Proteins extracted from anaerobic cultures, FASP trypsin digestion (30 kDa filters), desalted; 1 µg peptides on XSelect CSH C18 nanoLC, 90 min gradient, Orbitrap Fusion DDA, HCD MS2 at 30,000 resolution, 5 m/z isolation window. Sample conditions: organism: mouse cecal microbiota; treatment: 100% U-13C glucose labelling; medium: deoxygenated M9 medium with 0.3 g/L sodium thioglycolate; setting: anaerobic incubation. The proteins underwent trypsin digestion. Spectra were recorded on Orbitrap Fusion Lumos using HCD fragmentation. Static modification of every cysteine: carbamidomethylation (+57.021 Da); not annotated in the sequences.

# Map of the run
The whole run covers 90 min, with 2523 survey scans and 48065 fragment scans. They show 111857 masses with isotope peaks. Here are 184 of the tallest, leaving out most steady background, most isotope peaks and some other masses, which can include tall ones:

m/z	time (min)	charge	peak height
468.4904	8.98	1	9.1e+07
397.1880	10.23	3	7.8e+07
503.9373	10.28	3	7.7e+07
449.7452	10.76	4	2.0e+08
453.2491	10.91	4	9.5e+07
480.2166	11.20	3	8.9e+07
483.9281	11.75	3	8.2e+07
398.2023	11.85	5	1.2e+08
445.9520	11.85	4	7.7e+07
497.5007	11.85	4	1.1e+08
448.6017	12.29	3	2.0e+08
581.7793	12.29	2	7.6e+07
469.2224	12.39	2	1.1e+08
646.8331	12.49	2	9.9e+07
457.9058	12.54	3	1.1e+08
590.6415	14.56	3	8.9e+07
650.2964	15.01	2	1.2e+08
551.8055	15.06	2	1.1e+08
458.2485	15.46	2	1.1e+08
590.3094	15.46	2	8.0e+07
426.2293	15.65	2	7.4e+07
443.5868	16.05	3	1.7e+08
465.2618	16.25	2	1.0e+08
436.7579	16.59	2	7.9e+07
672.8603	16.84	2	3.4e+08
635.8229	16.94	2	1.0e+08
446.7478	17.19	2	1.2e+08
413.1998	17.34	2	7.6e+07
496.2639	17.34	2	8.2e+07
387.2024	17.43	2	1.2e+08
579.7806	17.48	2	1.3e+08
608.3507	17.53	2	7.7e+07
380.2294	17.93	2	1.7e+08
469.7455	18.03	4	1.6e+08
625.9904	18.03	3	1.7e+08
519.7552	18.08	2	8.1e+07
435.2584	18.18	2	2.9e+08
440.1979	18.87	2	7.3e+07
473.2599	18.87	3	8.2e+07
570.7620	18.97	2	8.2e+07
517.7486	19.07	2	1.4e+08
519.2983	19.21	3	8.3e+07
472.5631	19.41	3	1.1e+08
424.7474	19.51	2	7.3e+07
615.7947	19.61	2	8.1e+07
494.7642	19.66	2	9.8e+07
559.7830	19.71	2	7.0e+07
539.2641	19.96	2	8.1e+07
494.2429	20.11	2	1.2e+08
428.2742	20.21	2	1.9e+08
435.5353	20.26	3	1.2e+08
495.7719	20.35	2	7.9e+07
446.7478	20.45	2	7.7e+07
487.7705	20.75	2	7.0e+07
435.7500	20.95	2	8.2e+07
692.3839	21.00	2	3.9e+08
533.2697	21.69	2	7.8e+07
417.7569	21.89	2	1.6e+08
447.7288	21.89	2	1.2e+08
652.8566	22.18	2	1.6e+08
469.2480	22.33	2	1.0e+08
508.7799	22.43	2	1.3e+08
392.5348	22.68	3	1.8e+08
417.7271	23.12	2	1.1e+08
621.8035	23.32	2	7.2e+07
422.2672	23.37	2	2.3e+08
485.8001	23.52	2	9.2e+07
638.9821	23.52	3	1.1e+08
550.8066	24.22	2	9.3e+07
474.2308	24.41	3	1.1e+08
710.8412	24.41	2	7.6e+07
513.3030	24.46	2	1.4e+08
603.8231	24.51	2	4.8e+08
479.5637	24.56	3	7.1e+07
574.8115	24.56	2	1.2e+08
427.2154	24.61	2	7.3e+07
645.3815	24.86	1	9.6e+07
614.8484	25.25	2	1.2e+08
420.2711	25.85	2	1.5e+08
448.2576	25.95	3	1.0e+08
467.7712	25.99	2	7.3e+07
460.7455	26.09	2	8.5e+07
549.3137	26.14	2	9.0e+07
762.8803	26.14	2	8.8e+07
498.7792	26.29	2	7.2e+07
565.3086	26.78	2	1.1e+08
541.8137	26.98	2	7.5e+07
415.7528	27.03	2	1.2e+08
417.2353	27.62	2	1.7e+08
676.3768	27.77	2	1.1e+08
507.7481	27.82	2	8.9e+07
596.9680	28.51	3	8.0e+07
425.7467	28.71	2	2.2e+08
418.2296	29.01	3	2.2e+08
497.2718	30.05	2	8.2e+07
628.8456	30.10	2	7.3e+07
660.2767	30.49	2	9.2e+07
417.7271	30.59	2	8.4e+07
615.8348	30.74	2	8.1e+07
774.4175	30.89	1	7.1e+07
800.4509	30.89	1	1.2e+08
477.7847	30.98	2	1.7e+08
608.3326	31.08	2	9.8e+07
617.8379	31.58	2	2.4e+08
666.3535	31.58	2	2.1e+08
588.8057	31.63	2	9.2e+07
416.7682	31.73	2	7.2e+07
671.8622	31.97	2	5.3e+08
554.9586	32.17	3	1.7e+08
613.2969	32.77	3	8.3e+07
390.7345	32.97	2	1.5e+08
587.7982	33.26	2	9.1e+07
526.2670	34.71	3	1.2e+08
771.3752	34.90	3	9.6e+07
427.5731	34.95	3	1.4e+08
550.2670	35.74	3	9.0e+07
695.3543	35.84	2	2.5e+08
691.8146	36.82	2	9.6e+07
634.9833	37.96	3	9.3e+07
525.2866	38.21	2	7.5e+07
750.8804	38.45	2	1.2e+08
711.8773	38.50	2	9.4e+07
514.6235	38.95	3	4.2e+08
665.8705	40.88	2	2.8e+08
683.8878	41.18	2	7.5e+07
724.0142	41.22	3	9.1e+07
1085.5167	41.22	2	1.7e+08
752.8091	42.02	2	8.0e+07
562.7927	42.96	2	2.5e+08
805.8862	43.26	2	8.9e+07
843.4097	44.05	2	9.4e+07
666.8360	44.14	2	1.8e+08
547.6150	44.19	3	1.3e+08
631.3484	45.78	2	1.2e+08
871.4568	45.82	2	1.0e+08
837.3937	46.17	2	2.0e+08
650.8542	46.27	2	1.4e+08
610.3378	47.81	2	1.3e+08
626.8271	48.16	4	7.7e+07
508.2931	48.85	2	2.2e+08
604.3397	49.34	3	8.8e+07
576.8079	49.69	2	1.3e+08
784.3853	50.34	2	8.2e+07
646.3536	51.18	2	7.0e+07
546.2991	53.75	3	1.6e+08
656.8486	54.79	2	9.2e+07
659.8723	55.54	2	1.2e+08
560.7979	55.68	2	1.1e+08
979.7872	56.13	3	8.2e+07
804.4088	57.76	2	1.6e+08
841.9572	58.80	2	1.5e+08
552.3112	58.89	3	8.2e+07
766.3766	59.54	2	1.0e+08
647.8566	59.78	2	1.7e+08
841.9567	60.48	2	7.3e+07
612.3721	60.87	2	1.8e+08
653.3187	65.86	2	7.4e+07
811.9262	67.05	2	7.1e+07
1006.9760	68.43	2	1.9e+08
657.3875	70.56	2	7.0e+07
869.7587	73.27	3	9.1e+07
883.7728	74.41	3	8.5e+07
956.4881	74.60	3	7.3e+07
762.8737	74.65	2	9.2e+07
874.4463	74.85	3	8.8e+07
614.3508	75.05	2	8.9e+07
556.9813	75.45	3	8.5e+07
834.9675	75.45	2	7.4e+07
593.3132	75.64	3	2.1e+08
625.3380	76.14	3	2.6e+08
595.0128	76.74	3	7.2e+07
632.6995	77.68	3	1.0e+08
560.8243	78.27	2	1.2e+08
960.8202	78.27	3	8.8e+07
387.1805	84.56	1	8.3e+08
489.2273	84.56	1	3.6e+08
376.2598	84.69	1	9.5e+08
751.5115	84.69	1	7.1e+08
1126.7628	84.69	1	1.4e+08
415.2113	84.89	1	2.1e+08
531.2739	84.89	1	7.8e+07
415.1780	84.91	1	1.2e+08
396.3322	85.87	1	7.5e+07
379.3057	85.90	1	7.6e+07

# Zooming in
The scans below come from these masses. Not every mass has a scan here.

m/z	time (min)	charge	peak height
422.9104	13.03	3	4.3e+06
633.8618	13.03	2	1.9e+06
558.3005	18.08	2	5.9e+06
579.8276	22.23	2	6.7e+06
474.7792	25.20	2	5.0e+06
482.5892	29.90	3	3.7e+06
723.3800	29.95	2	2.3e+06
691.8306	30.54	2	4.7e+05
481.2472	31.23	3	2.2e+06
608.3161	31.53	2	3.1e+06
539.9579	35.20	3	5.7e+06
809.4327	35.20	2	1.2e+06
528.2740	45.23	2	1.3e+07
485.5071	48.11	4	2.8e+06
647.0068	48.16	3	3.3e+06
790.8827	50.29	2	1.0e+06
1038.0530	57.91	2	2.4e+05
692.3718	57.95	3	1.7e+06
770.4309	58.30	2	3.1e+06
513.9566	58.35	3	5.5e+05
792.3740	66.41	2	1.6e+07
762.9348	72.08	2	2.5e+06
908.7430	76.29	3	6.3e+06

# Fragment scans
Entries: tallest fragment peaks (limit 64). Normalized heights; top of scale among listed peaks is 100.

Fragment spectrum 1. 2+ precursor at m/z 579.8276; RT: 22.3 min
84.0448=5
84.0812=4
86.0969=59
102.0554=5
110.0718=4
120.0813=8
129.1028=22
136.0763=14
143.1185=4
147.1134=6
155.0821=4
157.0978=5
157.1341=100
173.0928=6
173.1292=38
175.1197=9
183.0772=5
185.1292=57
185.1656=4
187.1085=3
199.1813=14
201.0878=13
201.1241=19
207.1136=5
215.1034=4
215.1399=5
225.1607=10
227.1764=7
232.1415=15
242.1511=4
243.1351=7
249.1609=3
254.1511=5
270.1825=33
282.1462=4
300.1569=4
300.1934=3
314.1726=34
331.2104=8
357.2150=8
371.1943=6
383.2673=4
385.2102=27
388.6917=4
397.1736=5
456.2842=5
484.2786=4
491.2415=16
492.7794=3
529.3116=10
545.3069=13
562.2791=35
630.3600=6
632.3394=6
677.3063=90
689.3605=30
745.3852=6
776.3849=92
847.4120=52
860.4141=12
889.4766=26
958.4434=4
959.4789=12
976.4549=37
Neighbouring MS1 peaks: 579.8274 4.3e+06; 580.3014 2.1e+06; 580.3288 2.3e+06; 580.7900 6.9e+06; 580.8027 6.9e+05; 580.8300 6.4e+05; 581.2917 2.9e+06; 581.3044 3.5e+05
Likeliest peptide: GVILSGSPSSVR
Probability correct: 0.99
Explained peaks:
- 86.0969: Imm-L/I
- 129.1028: a2
- 157.0978: b2
- 175.1197: y1
- 270.1825: b3
- 371.1943: internal-PSSV
- 383.2673: b4
- 492.7794: y10-H2O²⁺
- 545.3069: y5
- 632.3394: y6
- 689.3605: y7
- 889.4766: y9
Looks chimeric with: ALEAVDACVGR [z=2] - b2 185.1292, y2 232.1415, b3 314.1726, y3 331.2104, b4 385.2102, b5 484.2786, y4 491.2415, y5 562.2791, y6 677.3063, y8 847.4120, y9 976.4549

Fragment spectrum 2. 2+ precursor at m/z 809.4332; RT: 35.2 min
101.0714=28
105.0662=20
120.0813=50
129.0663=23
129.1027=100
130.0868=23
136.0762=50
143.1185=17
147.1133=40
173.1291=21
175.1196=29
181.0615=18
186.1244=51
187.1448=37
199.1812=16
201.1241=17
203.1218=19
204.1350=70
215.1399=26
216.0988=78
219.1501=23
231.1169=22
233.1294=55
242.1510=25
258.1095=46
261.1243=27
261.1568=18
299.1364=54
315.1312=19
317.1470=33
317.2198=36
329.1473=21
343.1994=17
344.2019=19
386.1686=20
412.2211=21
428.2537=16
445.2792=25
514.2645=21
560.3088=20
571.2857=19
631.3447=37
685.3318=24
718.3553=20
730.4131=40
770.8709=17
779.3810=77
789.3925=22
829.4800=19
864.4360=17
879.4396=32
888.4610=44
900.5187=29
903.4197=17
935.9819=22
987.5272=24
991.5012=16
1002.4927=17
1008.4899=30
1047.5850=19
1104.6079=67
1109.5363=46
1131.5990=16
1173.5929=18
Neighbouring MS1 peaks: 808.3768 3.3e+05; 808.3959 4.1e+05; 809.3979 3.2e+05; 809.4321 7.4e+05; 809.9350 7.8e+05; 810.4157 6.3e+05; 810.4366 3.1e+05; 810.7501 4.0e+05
Likeliest peptide: AGEAGKGFAVVADQIGK
Probability correct: 0.99
Explained peaks:
- 101.0714: a2
- 120.0813: Imm-F
- 129.0663: b2
- 129.1027: y1-H2O
- 130.0868: y1-NH3
- 147.1133: y1
- 186.1244: y2-H2O
- 204.1350: y2
- 242.1510: internal-QI
- 258.1095: b3
- 315.1312: internal-ADQ
- 317.2198: y3
- 329.1473: b4
- 386.1686: b5
- 428.2537: y4-NH3
- 445.2792: y4
- 514.2645: b6
- 560.3088: y5
- 571.2857: b7
- 631.3447: y6
- 718.3553: b8
- 730.4131: y7
- 789.3925: b9
- 829.4800: y8
- 888.4610: b10
- 900.5187: y9
- 987.5272: b11
- 1047.5850: y10
- 1104.6079: y11
- 1173.5929: b13

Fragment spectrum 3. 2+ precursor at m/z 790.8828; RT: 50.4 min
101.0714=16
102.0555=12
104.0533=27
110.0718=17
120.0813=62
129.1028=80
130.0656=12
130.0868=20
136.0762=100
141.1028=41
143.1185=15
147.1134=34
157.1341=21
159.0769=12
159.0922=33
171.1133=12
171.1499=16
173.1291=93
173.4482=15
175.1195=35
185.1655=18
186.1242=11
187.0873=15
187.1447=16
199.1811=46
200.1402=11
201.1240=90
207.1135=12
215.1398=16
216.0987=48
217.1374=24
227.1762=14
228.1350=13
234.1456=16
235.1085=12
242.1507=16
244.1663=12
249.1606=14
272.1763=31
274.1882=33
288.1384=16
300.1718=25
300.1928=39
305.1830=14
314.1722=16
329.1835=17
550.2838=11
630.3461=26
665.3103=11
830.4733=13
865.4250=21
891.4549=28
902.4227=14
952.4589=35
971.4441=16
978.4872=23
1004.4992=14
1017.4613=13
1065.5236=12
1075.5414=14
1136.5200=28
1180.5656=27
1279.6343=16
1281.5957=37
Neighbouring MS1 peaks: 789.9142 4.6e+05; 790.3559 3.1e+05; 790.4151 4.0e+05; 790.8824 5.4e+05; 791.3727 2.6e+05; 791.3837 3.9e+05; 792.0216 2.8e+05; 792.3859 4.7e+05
Likeliest peptide: LWSSESPELYDVR
Probability correct: 0.70
Explained peaks:
- 102.0555: Imm-E
- 136.0762: Imm-Y
- 159.0922: Imm-W
- 175.1195: y1
- 272.1763: a2
- 274.1882: y2
- 300.1718: b2
- 891.4549: y7
- 978.4872: y8
- 1281.5957: y11
Looks chimeric with: TVVVDLSSLDSASASK [z=2] - y1 147.1134, b2 201.1240, y2 234.1456, b3 300.1928, y3 305.1830, y6 550.2838, y7 665.3103, y9 865.4250, y10 952.4589, y12 1180.5656, y13 1279.6343

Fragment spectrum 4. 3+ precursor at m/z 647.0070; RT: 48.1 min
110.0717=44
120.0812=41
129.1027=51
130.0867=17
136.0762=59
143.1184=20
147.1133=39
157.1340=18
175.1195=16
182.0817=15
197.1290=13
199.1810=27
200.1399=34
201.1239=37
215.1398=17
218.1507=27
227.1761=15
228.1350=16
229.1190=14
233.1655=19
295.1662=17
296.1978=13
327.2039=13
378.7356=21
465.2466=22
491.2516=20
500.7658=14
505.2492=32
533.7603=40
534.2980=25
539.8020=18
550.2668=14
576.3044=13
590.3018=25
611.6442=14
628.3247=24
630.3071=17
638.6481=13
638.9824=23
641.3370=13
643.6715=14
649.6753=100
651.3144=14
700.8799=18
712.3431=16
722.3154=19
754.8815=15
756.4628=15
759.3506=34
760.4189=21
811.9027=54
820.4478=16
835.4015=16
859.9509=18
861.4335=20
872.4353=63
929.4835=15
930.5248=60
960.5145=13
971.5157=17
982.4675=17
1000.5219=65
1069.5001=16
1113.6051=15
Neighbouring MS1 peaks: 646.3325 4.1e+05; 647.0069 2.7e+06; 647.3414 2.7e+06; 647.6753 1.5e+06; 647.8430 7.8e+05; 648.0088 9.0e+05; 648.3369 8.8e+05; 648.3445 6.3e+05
Likeliest peptide: MNRLDELHGLLSENVAK
Probability correct: 0.99
Explained peaks:
- 110.0717: Imm-H
- 129.1027: y1-H2O
- 130.0867: y1-NH3
- 147.1133: y1
- 200.1399: y2-H2O
- 201.1239: y2-NH3
- 218.1507: y2
- 505.2492: b8²⁺
- 533.7603: b9²⁺
- 534.2980: y10²⁺
- 590.3018: b10²⁺
- 630.3071: b5
- 641.3370: prec-NH3³⁺
- 754.8815: b13²⁺
- 759.3506: b6
- 760.4189: y7
- 811.9027: b14²⁺
- 861.4335: b15²⁺
- 872.4353: b7
- 930.5248: y9

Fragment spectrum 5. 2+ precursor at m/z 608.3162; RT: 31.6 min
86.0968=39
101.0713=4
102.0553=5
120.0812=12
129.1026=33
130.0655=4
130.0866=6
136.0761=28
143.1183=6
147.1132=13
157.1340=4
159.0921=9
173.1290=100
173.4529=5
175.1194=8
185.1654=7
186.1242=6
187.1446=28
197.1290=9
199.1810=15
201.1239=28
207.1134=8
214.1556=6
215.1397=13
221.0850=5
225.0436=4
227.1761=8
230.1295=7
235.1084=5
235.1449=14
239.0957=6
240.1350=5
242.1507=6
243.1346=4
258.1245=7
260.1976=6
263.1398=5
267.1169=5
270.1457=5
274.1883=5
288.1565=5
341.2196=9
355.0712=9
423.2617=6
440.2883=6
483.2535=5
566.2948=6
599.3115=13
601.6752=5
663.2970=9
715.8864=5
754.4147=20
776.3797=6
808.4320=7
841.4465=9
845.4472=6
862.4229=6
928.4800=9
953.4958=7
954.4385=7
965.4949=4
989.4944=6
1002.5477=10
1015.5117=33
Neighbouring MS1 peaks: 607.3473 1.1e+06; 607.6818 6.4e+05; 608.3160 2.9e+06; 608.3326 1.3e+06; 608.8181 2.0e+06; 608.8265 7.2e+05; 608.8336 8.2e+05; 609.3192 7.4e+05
Likeliest peptide: SLSSSPAYYIK
Probability correct: 0.99
Explained peaks:
- 86.0968: Imm-L/I
- 129.1026: y1-H2O
- 130.0866: y1-NH3
- 136.0761: Imm-Y
- 147.1132: y1
- 173.1290: a2
- 201.1239: b2
- 207.1134: internal-AY-CO
- 235.1084: internal-AY
- 260.1976: y2
- 270.1457: b3-H2O
- 288.1565: b3
- 423.2617: y3
- 599.3115: prec-H2O²⁺
- 754.4147: y6
- 841.4465: y7
- 928.4800: y8
- 1015.5117: y9
Looks chimeric with: IINVLGSDGKAE [z=2] - b2 227.1761, b3 341.2196, b4 440.2883, y7 663.2970, y8 776.3797, y10 989.4944

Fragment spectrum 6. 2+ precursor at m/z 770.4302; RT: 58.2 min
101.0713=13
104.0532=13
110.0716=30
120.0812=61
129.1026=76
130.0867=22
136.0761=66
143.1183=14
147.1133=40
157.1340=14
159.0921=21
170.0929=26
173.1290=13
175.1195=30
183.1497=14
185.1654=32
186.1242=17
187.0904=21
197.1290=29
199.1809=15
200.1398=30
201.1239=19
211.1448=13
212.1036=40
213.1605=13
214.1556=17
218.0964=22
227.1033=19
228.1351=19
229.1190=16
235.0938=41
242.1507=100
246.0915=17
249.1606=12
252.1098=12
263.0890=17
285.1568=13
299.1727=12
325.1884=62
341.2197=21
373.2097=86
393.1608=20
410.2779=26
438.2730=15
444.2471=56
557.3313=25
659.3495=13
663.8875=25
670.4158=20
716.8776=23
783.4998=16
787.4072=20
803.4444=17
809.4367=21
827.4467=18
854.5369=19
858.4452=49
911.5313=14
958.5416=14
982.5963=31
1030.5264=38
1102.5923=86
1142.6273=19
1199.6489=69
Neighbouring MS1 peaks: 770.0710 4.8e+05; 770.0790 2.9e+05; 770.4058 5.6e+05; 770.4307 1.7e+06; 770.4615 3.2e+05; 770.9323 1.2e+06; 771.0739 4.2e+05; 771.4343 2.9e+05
Likeliest peptide: GAIVGCGAALLLAPEK
Probability correct: 0.99
Explained peaks:
- 101.0713: a2
- 129.1026: y1-H2O
- 130.0867: y1-NH3
- 147.1133: y1
- 214.1556: a3
- 242.1507: b3
- 341.2197: b4
- 373.2097: y3
- 444.2471: y4
- 557.3313: y5
- 670.4158: y6
- 783.4998: y7
- 854.5369: y8
- 982.5963: y10
- 1142.6273: y11
- 1199.6489: y12

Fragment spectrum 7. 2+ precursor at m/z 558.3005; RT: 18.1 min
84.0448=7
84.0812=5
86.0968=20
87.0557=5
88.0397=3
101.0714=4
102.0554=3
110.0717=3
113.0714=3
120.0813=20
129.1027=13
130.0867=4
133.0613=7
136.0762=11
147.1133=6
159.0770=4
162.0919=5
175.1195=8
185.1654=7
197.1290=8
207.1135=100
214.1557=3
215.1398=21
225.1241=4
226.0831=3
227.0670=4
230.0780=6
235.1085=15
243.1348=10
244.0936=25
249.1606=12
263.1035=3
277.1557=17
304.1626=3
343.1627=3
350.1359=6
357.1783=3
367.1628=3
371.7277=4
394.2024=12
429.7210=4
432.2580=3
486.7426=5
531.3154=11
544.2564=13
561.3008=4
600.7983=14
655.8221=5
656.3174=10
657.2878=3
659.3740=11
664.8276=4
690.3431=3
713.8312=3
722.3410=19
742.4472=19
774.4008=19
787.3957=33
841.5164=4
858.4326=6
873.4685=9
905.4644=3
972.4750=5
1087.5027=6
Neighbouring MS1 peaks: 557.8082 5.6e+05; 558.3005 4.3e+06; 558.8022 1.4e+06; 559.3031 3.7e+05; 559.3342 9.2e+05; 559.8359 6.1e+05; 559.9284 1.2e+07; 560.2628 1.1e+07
Likeliest peptide: ELVDGAPSTVK
Probability correct: 0.99
Explained peaks:
- 84.0448: Imm-E-H2O
- 84.0812: Imm-K-NH3
- 86.0968: Imm-L/I
- 88.0397: Imm-D
- 102.0554: a1
- 129.1027: y1-H2O
- 130.0867: y1-NH3
- 147.1133: y1
- 215.1398: a2
- 225.1241: b2-H2O
- 243.1348: b2
- 531.3154: y5
- 659.3740: y7
- 774.4008: y8
- 873.4685: y9

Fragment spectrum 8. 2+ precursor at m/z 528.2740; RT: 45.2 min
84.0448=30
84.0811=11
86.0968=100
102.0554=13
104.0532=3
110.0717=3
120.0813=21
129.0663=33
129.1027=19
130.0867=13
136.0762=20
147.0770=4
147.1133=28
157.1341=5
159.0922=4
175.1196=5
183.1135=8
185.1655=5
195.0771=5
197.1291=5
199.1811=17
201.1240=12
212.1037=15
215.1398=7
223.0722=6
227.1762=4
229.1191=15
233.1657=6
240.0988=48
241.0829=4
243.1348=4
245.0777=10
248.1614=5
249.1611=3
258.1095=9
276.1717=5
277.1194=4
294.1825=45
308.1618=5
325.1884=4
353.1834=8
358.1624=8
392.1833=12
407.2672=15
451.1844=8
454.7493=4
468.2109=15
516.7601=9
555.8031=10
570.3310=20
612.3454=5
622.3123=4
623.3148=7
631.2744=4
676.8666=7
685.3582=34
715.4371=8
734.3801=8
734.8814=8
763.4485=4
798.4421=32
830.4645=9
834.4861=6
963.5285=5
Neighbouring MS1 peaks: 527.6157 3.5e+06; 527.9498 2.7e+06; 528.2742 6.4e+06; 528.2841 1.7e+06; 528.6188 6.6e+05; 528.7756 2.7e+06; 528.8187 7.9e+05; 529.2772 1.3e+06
Likeliest peptide: EQLDYIFK
Probability correct: 0.99
Explained peaks:
- 84.0448: Imm-E-H2O
- 84.0811: Imm-K-NH3
- 86.0968: Imm-L/I
- 102.0554: a1
- 120.0813: Imm-F
- 129.1027: y1-H2O
- 130.0867: y1-NH3
- 136.0762: Imm-Y
- 147.1133: y1
- 240.0988: b2-H2O
- 241.0829: b2-NH3
- 258.1095: b2
- 276.1717: y2-H2O
- 294.1825: y2
- 353.1834: b3-H2O
- 392.1833: internal-LDY
- 407.2672: y3
- 454.7493: y7-H2O²⁺
- 468.2109: b4-H2O
- 570.3310: y4
- 631.2744: b5-H2O
- 685.3582: y5
- 798.4421: y6
Looks chimeric with: LDELFEAYRPVTK [z=3] - b2 229.1191, y2 248.1614, b3 358.1624, y6 763.4485, y7 834.4861, y8 963.5285

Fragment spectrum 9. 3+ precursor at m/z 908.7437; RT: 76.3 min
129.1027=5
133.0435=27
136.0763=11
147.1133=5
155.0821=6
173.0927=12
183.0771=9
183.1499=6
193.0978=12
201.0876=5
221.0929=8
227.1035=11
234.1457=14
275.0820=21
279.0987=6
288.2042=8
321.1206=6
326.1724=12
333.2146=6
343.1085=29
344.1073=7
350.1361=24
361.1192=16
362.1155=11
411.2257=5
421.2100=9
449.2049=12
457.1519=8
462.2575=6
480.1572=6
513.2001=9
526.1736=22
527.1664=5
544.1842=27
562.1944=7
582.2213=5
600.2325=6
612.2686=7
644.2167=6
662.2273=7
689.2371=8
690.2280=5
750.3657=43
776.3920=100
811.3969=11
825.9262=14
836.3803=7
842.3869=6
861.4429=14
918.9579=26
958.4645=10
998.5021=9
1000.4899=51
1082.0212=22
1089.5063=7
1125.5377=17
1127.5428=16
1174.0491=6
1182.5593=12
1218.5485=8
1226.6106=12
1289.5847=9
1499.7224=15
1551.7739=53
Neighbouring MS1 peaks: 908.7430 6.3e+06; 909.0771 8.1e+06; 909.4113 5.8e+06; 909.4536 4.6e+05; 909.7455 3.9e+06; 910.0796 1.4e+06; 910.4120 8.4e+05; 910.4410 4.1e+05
Likeliest peptide: EACNSYYDAVPEVVENYMKEVSK
Probability correct: 0.99
Explained peaks:
- 129.1027: y1-H2O
- 133.0435: Imm-C(cam)
- 136.0763: Imm-Y
- 147.1133: y1
- 173.0927: a2
- 183.0771: b2-H2O
- 201.0876: b2
- 227.1035: internal-PE
- 234.1457: y2
- 275.0820: internal-CN
- 279.0987: internal-YD
- 326.1724: internal-VPE
- 333.2146: y3
- 343.1085: b3-H2O
- 350.1361: internal-YDA
- 361.1192: b3
- 362.1155: internal-CNS
- 449.2049: internal-YDAV
- 457.1519: b4-H2O
- 462.2575: y4
- 513.2001: internal-YYDA
- 544.1842: b5-H2O
- 562.1944: b5
- 776.3920: y13²⁺
- 825.9262: y14²⁺
- 861.4429: y15²⁺
- 918.9579: y16²⁺
- 998.5021: y8
- 1000.4899: y17²⁺
- 1082.0212: y18²⁺
- 1125.5377: y19²⁺
- 1127.5428: y9
- 1174.0491: y20-NH3²⁺
- 1182.5593: y20²⁺
- 1226.6106: y10
- 1551.7739: y13

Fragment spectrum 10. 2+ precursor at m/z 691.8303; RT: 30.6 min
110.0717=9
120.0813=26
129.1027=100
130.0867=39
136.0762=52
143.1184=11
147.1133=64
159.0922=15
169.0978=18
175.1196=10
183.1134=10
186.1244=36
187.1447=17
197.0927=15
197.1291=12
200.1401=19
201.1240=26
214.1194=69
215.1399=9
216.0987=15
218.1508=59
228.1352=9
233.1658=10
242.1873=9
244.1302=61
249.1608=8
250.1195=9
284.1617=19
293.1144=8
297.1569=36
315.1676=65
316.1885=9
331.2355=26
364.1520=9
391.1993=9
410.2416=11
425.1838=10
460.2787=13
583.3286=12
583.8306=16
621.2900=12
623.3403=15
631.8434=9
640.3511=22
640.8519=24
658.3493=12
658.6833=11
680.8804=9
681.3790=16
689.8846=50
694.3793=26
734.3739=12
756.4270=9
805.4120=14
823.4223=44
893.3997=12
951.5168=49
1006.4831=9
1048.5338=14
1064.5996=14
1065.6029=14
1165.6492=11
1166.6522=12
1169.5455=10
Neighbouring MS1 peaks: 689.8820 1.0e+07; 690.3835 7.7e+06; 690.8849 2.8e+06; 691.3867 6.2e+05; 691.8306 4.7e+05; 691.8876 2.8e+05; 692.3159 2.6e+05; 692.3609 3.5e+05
Likeliest peptide: NVYLNDISSDSR
Probability correct: 0.65
Explained peaks:
- 136.0762: Imm-Y
- 175.1196: y1
- 186.1244: a2
- 197.0927: b2-NH3
- 214.1194: b2
- 893.3997: y8
- 1006.4831: b9
- 1169.5455: y10

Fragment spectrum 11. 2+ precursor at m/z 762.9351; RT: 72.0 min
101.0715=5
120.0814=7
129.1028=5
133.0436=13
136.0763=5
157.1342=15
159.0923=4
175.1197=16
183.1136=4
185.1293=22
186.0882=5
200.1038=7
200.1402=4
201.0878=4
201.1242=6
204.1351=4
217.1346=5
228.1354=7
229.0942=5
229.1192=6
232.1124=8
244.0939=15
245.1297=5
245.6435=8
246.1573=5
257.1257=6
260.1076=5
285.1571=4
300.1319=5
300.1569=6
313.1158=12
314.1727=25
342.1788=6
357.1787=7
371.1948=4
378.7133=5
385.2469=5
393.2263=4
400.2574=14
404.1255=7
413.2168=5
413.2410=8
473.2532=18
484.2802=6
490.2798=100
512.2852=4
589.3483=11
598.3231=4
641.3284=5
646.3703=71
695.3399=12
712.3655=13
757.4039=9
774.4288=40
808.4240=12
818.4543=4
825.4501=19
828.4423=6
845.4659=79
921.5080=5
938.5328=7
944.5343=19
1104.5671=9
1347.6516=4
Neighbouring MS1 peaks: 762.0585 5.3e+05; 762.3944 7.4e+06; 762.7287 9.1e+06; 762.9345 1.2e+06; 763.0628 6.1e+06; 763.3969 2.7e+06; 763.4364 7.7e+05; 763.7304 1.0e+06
Likeliest peptide: KATSLLGGRTGPGGPR
Probability correct: 0.20
Next best: VQDNELLSILPVGK 0.10
Explained peaks (best match):
- 175.1197: y1
- 183.1136: b2-NH3
- 200.1402: b2
- 371.1948: b4-NH3
- 484.2802: b5-NH3
- 641.3284: y7
Looks chimeric with: LAEVANNIIDQCVAQGVPFAR [z=3] - b2 185.1293, y2 246.1573, b3 314.1727, y3 393.2263, b4 413.2410, y4 490.2798, y5 589.3483, b6 598.3231, y6 646.3703, b7 712.3655, y7 774.4288, b8 825.4501, y8 845.4659, b9 938.5328, y9 944.5343, y10 1104.5671, y12 1347.6516

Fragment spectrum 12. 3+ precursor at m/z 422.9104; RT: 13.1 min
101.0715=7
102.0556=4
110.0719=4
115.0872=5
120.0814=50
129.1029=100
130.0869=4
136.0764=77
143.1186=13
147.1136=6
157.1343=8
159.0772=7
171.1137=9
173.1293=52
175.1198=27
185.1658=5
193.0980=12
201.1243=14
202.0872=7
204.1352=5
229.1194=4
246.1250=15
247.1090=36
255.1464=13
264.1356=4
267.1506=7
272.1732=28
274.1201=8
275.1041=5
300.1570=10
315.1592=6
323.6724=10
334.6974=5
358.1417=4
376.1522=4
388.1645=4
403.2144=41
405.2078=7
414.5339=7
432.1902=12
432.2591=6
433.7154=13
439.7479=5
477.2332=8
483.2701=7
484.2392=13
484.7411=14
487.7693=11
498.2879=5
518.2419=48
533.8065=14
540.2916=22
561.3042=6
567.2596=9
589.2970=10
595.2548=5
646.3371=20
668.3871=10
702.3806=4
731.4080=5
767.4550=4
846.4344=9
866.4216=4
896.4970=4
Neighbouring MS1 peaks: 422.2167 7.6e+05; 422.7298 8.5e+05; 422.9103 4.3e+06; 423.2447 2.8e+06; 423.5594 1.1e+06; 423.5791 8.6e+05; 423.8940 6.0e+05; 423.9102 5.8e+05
Likeliest peptide: TVAVEVKGPGPGR
Probability correct: 0.95
Explained peaks:
- 102.0556: Imm-E
- 173.1293: a2
- 175.1198: y1
- 201.1243: b2
- 334.6974: y7²⁺
- 432.2591: b9-H2O²⁺
- 439.7479: y9-H2O²⁺
- 483.2701: y5
- 498.2879: y10²⁺
- 533.8065: y11²⁺
- 540.2916: y6
- 668.3871: y7
- 767.4550: y8
- 896.4970: y9

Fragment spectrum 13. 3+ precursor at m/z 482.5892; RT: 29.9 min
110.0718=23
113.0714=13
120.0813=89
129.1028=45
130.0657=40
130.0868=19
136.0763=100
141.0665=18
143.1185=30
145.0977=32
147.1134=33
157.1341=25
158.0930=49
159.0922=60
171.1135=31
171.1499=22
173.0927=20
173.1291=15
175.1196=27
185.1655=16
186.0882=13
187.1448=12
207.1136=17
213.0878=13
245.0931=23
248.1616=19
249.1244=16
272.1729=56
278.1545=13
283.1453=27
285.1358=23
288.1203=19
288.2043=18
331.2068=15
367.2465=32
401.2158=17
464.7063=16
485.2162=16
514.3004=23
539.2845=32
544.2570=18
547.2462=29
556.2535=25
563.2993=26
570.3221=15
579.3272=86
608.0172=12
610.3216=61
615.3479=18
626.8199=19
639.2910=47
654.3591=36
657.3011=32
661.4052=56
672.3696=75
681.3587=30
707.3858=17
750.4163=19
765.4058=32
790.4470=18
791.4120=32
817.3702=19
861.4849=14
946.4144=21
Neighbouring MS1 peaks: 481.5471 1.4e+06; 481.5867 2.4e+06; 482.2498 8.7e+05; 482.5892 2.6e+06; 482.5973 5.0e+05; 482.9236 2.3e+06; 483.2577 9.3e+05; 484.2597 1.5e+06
Likeliest peptide: RPIPDWAAYQTK
Probability correct: 0.99
Explained peaks:
- 129.1028: y1-H2O
- 130.0868: y1-NH3
- 136.0763: Imm-Y
- 147.1134: y1
- 159.0922: Imm-W
- 175.1196: b3-H2O²⁺
- 248.1616: y2
- 367.2465: b3
- 539.2845: y4
- 579.3272: b5
- 610.3216: y5
- 681.3587: y6
- 765.4058: b6
Looks chimeric with: HFAEATIGTIEPR [z=3] - y2 272.1729, b2 285.1358, y3 401.2158, b4 485.2162, y4 514.3004, b5 556.2535, y5 615.3479, b6 657.3011, y6 672.3696

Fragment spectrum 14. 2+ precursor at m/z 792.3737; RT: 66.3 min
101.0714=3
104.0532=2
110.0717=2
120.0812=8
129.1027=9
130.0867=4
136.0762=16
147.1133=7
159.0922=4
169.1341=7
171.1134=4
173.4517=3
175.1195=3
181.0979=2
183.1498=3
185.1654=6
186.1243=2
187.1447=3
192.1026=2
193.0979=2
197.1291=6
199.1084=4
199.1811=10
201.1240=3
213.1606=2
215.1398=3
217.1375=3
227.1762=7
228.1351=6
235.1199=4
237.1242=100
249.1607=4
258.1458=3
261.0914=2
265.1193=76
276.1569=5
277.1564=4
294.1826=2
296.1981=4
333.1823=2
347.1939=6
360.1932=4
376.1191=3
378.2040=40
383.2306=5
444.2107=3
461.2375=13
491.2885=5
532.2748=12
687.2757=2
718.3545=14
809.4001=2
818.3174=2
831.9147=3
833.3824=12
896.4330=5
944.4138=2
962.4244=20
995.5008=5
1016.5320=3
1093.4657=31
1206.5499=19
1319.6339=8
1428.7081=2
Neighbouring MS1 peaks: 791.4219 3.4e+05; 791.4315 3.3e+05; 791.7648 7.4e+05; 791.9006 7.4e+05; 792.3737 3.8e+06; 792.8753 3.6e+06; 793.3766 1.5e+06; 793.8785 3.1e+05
Likeliest peptide: TYLLMEDWANAEK
Probability correct: 0.99
Explained peaks:
- 104.0532: Imm-M
- 129.1027: y1-H2O
- 130.0867: y1-NH3
- 136.0762: Imm-Y
- 147.1133: y1
- 159.0922: Imm-W
- 199.1811: internal-LL-CO
- 227.1762: internal-LL
- 237.1242: a2
- 249.1607: internal-YL-CO
- 258.1458: y2-H2O
- 261.0914: internal-ME
- 265.1193: b2
- 276.1569: y2
- 277.1564: internal-YL
- 347.1939: y3
- 360.1932: b3-H2O
- 376.1191: internal-MED
- 378.2040: b3
- 444.2107: y4-NH3
- 461.2375: y4
- 491.2885: b4
- 532.2748: y5
- 718.3545: y6
- 833.3824: y7
- 944.4138: y8-H2O
- 962.4244: y8
- 1093.4657: y9
- 1206.5499: y10
- 1319.6339: y11

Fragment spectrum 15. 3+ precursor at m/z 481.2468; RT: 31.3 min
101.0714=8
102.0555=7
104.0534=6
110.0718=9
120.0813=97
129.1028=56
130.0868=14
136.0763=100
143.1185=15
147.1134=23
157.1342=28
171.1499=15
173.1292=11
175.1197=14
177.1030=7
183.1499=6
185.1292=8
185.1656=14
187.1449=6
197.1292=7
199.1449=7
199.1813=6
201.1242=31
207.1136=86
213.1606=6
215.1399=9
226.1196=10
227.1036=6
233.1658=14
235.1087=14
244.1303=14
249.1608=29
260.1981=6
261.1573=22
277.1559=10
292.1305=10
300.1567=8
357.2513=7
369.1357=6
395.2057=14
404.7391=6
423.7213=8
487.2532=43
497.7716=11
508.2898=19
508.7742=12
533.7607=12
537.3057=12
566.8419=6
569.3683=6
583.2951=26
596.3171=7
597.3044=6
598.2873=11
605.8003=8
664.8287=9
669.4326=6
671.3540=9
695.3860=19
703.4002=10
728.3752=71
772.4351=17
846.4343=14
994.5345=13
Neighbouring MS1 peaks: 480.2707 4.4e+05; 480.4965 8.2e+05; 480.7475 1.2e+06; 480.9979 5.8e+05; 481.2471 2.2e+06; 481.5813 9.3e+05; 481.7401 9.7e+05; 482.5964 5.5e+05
Likeliest peptide: LYVVDRFCGANK
Probability correct: 0.90
Explained peaks:
- 120.0813: Imm-F
- 129.1028: y1-H2O
- 130.0868: y1-NH3
- 136.0763: Imm-Y
- 147.1134: y1
- 244.1303: y2-NH3
- 249.1608: a2
- 261.1573: y2
- 277.1559: b2
- 533.7607: y9²⁺
- 583.2951: y10²⁺
- 664.8287: y11²⁺
Looks chimeric with: SFGYIYGR [z=2] - y1 175.1197, b2 235.1087, b3 292.1305, y3 395.2057, y4 508.2898, y5 671.3540, y6 728.3752

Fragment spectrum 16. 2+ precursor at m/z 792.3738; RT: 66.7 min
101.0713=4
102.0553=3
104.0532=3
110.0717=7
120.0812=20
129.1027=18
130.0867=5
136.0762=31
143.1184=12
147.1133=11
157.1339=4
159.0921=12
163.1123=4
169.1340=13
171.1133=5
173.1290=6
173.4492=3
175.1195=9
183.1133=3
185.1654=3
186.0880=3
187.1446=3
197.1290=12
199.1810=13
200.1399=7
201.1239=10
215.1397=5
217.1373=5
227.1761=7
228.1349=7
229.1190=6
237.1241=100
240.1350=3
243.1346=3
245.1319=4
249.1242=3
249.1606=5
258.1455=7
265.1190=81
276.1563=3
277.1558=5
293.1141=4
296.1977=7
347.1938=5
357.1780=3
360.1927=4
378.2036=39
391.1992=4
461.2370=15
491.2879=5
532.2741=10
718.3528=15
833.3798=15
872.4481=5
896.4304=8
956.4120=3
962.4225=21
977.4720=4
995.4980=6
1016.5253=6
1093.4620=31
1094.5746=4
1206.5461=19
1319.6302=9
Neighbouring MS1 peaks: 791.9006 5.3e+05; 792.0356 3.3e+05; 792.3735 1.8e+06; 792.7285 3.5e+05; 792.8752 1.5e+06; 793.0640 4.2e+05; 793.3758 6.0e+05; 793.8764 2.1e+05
Same precursor as scan 14 and at about the same time. Recurring here: scan 14's y4, y5, y6, y7, y8, y9, y10 and y11.
Likeliest peptide: TYLLMEDWANAEK
Probability correct: 0.99
Explained peaks:
- 102.0553: Imm-E
- 104.0532: Imm-M
- 129.1027: y1-H2O
- 130.0867: y1-NH3
- 136.0762: Imm-Y
- 147.1133: y1
- 159.0921: Imm-W
- 186.0880: internal-AN
- 199.1810: internal-LL-CO
- 217.1373: internal-LM-CO
- 227.1761: internal-LL
- 237.1241: a2
- 245.1319: internal-LM
- 249.1606: internal-YL-CO
- 258.1455: y2-H2O
- 265.1190: b2
- 276.1563: y2
- 277.1558: internal-YL
- 347.1938: y3
- 360.1927: b3-H2O
- 378.2036: b3
- 461.2370: y4
- 491.2879: b4
- 532.2741: y5
- 718.3528: y6
- 833.3798: y7
- 962.4225: y8
- 1093.4620: y9
- 1206.5461: y10
- 1319.6302: y11

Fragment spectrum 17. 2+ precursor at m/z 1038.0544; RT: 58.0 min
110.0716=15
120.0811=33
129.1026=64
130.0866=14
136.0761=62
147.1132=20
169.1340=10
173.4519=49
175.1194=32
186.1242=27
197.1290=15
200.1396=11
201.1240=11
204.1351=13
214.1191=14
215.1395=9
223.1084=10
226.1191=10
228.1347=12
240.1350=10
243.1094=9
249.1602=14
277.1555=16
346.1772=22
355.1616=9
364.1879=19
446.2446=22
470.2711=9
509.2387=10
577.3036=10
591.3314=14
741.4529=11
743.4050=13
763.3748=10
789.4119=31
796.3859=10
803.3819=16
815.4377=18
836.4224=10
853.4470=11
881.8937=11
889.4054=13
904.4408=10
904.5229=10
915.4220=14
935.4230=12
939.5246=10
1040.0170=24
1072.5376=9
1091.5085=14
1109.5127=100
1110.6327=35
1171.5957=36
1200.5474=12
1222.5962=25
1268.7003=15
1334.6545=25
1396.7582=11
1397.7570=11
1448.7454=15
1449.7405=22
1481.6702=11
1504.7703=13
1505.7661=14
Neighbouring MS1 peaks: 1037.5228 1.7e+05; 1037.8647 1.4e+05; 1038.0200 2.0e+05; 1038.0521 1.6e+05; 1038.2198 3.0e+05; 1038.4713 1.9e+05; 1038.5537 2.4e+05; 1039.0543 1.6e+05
Likeliest peptide: KISELGIYPAVDPLESTSR
Probability correct: 0.90
Explained peaks:
- 136.0761: Imm-Y
- 175.1194: y1
- 346.1772: y3-NH3
- 577.3036: y11-H2O²⁺
- 741.4529: b7
- 789.4119: y7
- 904.4408: y8
- 904.5229: b8
- 1171.5957: y11
- 1268.7003: b12-H2O
- 1334.6545: y12
- 1504.7703: y14
- 1505.7661: y14+i

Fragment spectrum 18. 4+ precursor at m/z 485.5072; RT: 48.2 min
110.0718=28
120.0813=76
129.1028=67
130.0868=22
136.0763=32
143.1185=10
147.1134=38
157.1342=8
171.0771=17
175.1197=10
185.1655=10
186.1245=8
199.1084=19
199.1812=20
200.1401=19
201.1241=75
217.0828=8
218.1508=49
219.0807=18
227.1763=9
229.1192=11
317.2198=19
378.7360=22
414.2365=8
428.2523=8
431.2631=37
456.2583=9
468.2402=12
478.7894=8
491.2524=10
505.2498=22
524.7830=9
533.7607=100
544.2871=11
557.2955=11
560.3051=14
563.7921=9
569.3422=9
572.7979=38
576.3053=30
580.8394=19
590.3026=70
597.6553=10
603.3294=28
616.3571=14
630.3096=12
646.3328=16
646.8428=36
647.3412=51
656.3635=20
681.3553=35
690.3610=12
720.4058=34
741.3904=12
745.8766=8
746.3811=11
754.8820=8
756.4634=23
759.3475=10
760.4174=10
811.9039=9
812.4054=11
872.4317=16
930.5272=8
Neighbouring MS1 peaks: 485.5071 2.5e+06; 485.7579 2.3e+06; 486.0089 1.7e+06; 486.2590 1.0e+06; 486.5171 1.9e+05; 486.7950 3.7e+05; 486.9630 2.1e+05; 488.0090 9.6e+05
Same neutral mass as scan 4, at another charge and at about the same time. Recurring here: that scan's b9²⁺, b10²⁺, b13²⁺, b14²⁺, y1, y2, y7 and y9.
Likeliest peptide: MNRLDELHGLLSENVAK
Probability correct: 0.99
Explained peaks:
- 110.0718: Imm-H
- 129.1028: y1-H2O
- 130.0868: y1-NH3
- 147.1134: y1
- 199.1812: internal-LL-CO
- 200.1401: y2-H2O
- 201.1241: y2-NH3
- 217.0828: internal-SE
- 218.1508: y2
- 227.1763: internal-LL
- 229.1192: internal-LD
- 317.2198: y3
- 414.2365: y4-NH3
- 428.2523: y8-H2O²⁺
- 431.2631: y4
- 505.2498: b8²⁺
- 533.7607: b9²⁺
- 560.3051: y5
- 590.3026: b10²⁺
- 603.3294: y16³⁺
- 630.3096: b5
- 646.8428: b11²⁺
- 647.3412: y6
- 681.3553: b12-H2O²⁺
- 690.3610: b12²⁺
- 745.8766: b13-H2O²⁺
- 746.3811: b13-H2O²⁺+i
- 754.8820: b13²⁺
- 759.3475: b6
- 760.4174: y7
- 811.9039: b14²⁺
- 812.4054: b14²⁺+i
- 872.4317: b7
- 930.5272: y9

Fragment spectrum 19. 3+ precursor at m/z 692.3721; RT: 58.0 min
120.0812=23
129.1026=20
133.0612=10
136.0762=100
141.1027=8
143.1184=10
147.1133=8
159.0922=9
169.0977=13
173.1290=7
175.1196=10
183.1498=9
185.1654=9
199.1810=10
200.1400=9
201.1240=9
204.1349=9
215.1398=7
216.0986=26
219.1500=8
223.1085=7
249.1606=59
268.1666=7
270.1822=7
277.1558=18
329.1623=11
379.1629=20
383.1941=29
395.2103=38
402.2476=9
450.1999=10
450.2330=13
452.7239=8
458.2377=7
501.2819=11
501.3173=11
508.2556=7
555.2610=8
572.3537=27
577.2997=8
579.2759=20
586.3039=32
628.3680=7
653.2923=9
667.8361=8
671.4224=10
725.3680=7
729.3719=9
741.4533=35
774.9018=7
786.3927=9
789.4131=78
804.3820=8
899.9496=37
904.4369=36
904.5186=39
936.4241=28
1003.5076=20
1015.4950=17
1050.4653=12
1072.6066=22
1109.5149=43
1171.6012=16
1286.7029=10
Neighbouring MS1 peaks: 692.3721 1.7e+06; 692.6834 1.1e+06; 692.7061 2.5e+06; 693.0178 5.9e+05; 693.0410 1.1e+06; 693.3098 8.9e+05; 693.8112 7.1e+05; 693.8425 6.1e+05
Same neutral mass as scan 17, at another charge and at about the same time. The peaks in common include scan 17's b7, b8, y1, y7, y8 and y11.
Likeliest peptide: KISELGIYPAVDPLESTSR
Probability correct: 0.99
Explained peaks:
- 136.0762: Imm-Y
- 141.1027: internal-PA-CO
- 169.0977: internal-PA
- 173.1290: internal-IS-CO
- 175.1196: y1
- 201.1240: internal-IS
- 249.1606: internal-IY-CO
- 268.1666: internal-PAV
- 277.1558: internal-IY
- 383.1941: internal-PAVD
- 395.2103: y7²⁺
- 450.2330: y4
- 452.7239: y8²⁺
- 577.2997: y11-H2O²⁺
- 579.2759: y5
- 586.3039: y11²⁺
- 628.3680: b6
- 667.8361: y12²⁺
- 741.4533: b7
- 789.4131: y7
- 904.4369: y8
- 904.5186: b8
- 1003.5076: y9
- 1072.6066: b10
- 1171.6012: y11
- 1286.7029: b12

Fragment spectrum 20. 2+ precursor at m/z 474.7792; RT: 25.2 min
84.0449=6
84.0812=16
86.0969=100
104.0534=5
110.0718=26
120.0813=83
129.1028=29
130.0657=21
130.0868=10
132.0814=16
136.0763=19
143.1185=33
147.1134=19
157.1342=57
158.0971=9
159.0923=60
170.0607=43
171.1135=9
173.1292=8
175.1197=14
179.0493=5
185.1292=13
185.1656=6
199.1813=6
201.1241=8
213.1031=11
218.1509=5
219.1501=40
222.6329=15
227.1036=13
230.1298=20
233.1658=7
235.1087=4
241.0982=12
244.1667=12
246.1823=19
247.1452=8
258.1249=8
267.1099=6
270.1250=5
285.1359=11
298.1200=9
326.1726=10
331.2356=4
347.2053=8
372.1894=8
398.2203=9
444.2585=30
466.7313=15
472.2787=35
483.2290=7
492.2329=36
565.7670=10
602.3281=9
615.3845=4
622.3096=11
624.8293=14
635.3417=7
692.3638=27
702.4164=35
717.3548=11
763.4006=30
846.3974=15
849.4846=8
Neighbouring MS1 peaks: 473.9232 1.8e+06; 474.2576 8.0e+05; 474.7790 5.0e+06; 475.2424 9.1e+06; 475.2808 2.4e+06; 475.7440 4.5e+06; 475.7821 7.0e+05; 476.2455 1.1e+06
Likeliest peptide: VFSGNLIAK
Probability correct: 0.99
Explained peaks:
- 84.0812: Imm-K-NH3
- 86.0969: Imm-L/I
- 120.0813: Imm-F
- 129.1028: y1-H2O
- 130.0868: y1-NH3
- 147.1134: y1
- 201.1241: y2-NH3
- 218.1509: y2
- 219.1501: a2
- 247.1452: b2
- 331.2356: y3
- 372.1894: internal-SGNL
- 615.3845: y6
- 702.4164: y7
- 849.4846: y8

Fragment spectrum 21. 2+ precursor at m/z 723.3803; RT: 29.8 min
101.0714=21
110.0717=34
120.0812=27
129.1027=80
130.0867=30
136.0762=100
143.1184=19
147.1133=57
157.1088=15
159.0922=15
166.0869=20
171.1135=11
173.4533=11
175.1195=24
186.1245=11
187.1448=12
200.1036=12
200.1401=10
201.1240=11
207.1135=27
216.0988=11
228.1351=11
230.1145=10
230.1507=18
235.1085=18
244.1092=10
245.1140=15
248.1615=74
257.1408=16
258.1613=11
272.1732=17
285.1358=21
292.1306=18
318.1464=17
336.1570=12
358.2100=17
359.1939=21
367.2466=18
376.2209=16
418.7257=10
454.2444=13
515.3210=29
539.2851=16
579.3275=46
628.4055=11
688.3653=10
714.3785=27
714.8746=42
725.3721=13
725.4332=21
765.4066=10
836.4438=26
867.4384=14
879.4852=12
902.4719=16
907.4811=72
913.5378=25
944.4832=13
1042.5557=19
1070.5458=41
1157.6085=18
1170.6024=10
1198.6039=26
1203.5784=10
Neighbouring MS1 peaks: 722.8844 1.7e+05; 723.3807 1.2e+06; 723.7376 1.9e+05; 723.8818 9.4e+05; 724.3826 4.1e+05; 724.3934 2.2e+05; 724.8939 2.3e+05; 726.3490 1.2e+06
The same neutral mass as scan 13, at another charge and at about the same time. Recurring here: that scan's b3, b5, b6, y1, y2 and y4.
Likeliest peptide: RPIPDWAAYQTK
Probability correct: 0.99
Explained peaks:
- 101.0714: Imm-Q
- 129.1027: y1-H2O
- 130.0867: y1-NH3
- 136.0762: Imm-Y
- 147.1133: y1
- 159.0922: Imm-W
- 207.1135: internal-AY-CO
- 230.1145: internal-QT
- 230.1507: y2-H2O
- 235.1085: internal-AY
- 248.1615: y2
- 292.1306: internal-YQ
- 358.2100: y3-H2O
- 359.1939: y3-NH3
- 367.2466: b3
- 376.2209: y3
- 418.7257: b7²⁺
- 454.2444: b8²⁺
- 539.2851: y4
- 579.3275: b5
- 714.3785: prec-H2O²⁺
- 714.8746: prec-NH3²⁺
- 765.4066: b6
- 836.4438: b7
- 867.4384: y7
- 879.4852: a8
- 907.4811: b8
- 1042.5557: a9
- 1070.5458: b9
- 1170.6024: a10
- 1198.6039: b10

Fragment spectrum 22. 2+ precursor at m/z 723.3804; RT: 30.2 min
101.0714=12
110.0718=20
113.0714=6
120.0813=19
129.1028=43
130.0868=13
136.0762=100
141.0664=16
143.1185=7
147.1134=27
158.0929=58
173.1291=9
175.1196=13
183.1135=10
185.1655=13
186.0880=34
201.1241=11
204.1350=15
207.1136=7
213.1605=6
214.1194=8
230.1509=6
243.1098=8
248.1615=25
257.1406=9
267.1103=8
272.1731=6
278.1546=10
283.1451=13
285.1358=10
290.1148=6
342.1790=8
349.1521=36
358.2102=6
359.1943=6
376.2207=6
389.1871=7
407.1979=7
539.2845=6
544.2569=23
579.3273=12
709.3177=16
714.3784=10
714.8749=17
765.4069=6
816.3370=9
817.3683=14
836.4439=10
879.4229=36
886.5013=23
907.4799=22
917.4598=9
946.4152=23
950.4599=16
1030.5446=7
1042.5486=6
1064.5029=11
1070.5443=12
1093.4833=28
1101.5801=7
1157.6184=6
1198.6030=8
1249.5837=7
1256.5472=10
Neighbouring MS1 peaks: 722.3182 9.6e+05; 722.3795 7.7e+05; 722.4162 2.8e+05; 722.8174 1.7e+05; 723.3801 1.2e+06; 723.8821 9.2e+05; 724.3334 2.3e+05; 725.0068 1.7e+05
Same precursor as scan 21 and at about the same time. Recurring here: scan 21's b7, b8, b9, b10, y1, y2, y3 and y4.
Likeliest peptide: RPIPDWAAYQTK
Probability correct: 0.99
Explained peaks:
- 101.0714: Imm-Q
- 129.1028: y1-H2O
- 130.0868: y1-NH3
- 136.0762: Imm-Y
- 147.1134: y1
- 230.1509: y2-H2O
- 248.1615: y2
- 358.2102: y3-H2O
- 359.1943: y3-NH3
- 376.2207: y3
- 539.2845: y4
- 579.3273: b5
- 714.3784: prec-H2O²⁺
- 714.8749: prec-NH3²⁺
- 765.4069: b6
- 836.4439: b7
- 907.4799: b8
- 1042.5486: a9
- 1070.5443: b9
- 1198.6030: b10

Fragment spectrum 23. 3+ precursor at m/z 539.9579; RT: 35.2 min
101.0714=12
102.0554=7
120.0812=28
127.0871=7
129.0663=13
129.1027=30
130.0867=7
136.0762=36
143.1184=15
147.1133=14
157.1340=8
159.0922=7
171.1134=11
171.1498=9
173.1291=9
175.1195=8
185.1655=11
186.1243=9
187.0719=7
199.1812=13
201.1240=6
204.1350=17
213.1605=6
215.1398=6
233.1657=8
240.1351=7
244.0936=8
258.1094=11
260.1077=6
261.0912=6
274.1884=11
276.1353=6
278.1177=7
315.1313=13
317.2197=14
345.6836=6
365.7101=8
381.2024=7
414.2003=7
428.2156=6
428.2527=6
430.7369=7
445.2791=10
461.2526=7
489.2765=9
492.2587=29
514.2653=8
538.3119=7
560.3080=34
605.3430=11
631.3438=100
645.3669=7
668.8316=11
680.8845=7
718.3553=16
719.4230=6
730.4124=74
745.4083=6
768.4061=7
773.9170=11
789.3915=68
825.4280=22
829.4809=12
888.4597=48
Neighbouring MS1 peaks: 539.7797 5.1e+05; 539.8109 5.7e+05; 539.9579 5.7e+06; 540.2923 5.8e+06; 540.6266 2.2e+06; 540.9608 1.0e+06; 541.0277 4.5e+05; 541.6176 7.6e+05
Same neutral mass as scan 2, at another charge and at about the same time. Shared peaks include scan 2's y1, y2, y3, y4, y5, y6, y7 and y8.
Likeliest peptide: AGEAGKGFAVVADQIGK
Probability correct: 0.99
Explained peaks:
- 101.0714: a2
- 102.0554: Imm-E
- 120.0812: Imm-F
- 129.0663: b2
- 129.1027: y1-H2O
- 130.0867: y1-NH3
- 143.1184: internal-AV-CO
- 147.1133: y1
- 171.1134: internal-AV
- 186.1243: y2-H2O
- 187.0719: internal-GE
- 204.1350: y2
- 244.0936: internal-DQ
- 258.1094: b3
- 276.1353: internal-GFA
- 315.1313: internal-ADQ
- 317.2197: y3
- 365.7101: y7²⁺
- 414.2003: internal-VADQ
- 428.2156: internal-ADQI
- 428.2527: y4-NH3
- 445.2791: y4
- 514.2653: b6
- 560.3080: y5
- 631.3438: y6
- 645.3669: y13²⁺
- 680.8845: y14²⁺
- 718.3553: b8
- 730.4124: y7
- 745.4083: y15²⁺
- 773.9170: y16²⁺
- 789.3915: b9
- 829.4809: y8
- 888.4597: b10

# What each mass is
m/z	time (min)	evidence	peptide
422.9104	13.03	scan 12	TVAVEVKGPGPGR
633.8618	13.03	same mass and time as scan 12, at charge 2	TVAVEVKGPGPGR
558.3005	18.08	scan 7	ELVDGAPSTVK
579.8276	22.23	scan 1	GVILSGSPSSVR
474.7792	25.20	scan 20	VFSGNLIAK
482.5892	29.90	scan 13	RPIPDWAAYQTK
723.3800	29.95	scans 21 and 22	RPIPDWAAYQTK
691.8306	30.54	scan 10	NVYLNDISSDSR (uncertain)
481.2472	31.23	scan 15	LYVVDRFCGANK
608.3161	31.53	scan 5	SLSSSPAYYIK
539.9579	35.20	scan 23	AGEAGKGFAVVADQIGK
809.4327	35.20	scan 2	AGEAGKGFAVVADQIGK
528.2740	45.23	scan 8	EQLDYIFK
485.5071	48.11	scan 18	MNRLDELHGLLSENVAK
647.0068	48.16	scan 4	MNRLDELHGLLSENVAK
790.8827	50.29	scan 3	LWSSESPELYDVR (uncertain)
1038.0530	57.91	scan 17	KISELGIYPAVDPLESTSR
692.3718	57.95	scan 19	KISELGIYPAVDPLESTSR
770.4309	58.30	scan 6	GAIVGCGAALLLAPEK
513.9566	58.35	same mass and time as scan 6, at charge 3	GAIVGCGAALLLAPEK
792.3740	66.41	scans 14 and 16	TYLLMEDWANAEK
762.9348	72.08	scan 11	KATSLLGGRTGPGGPR (only a guess)
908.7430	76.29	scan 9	EACNSYYDAVPEVVENYMKEVSK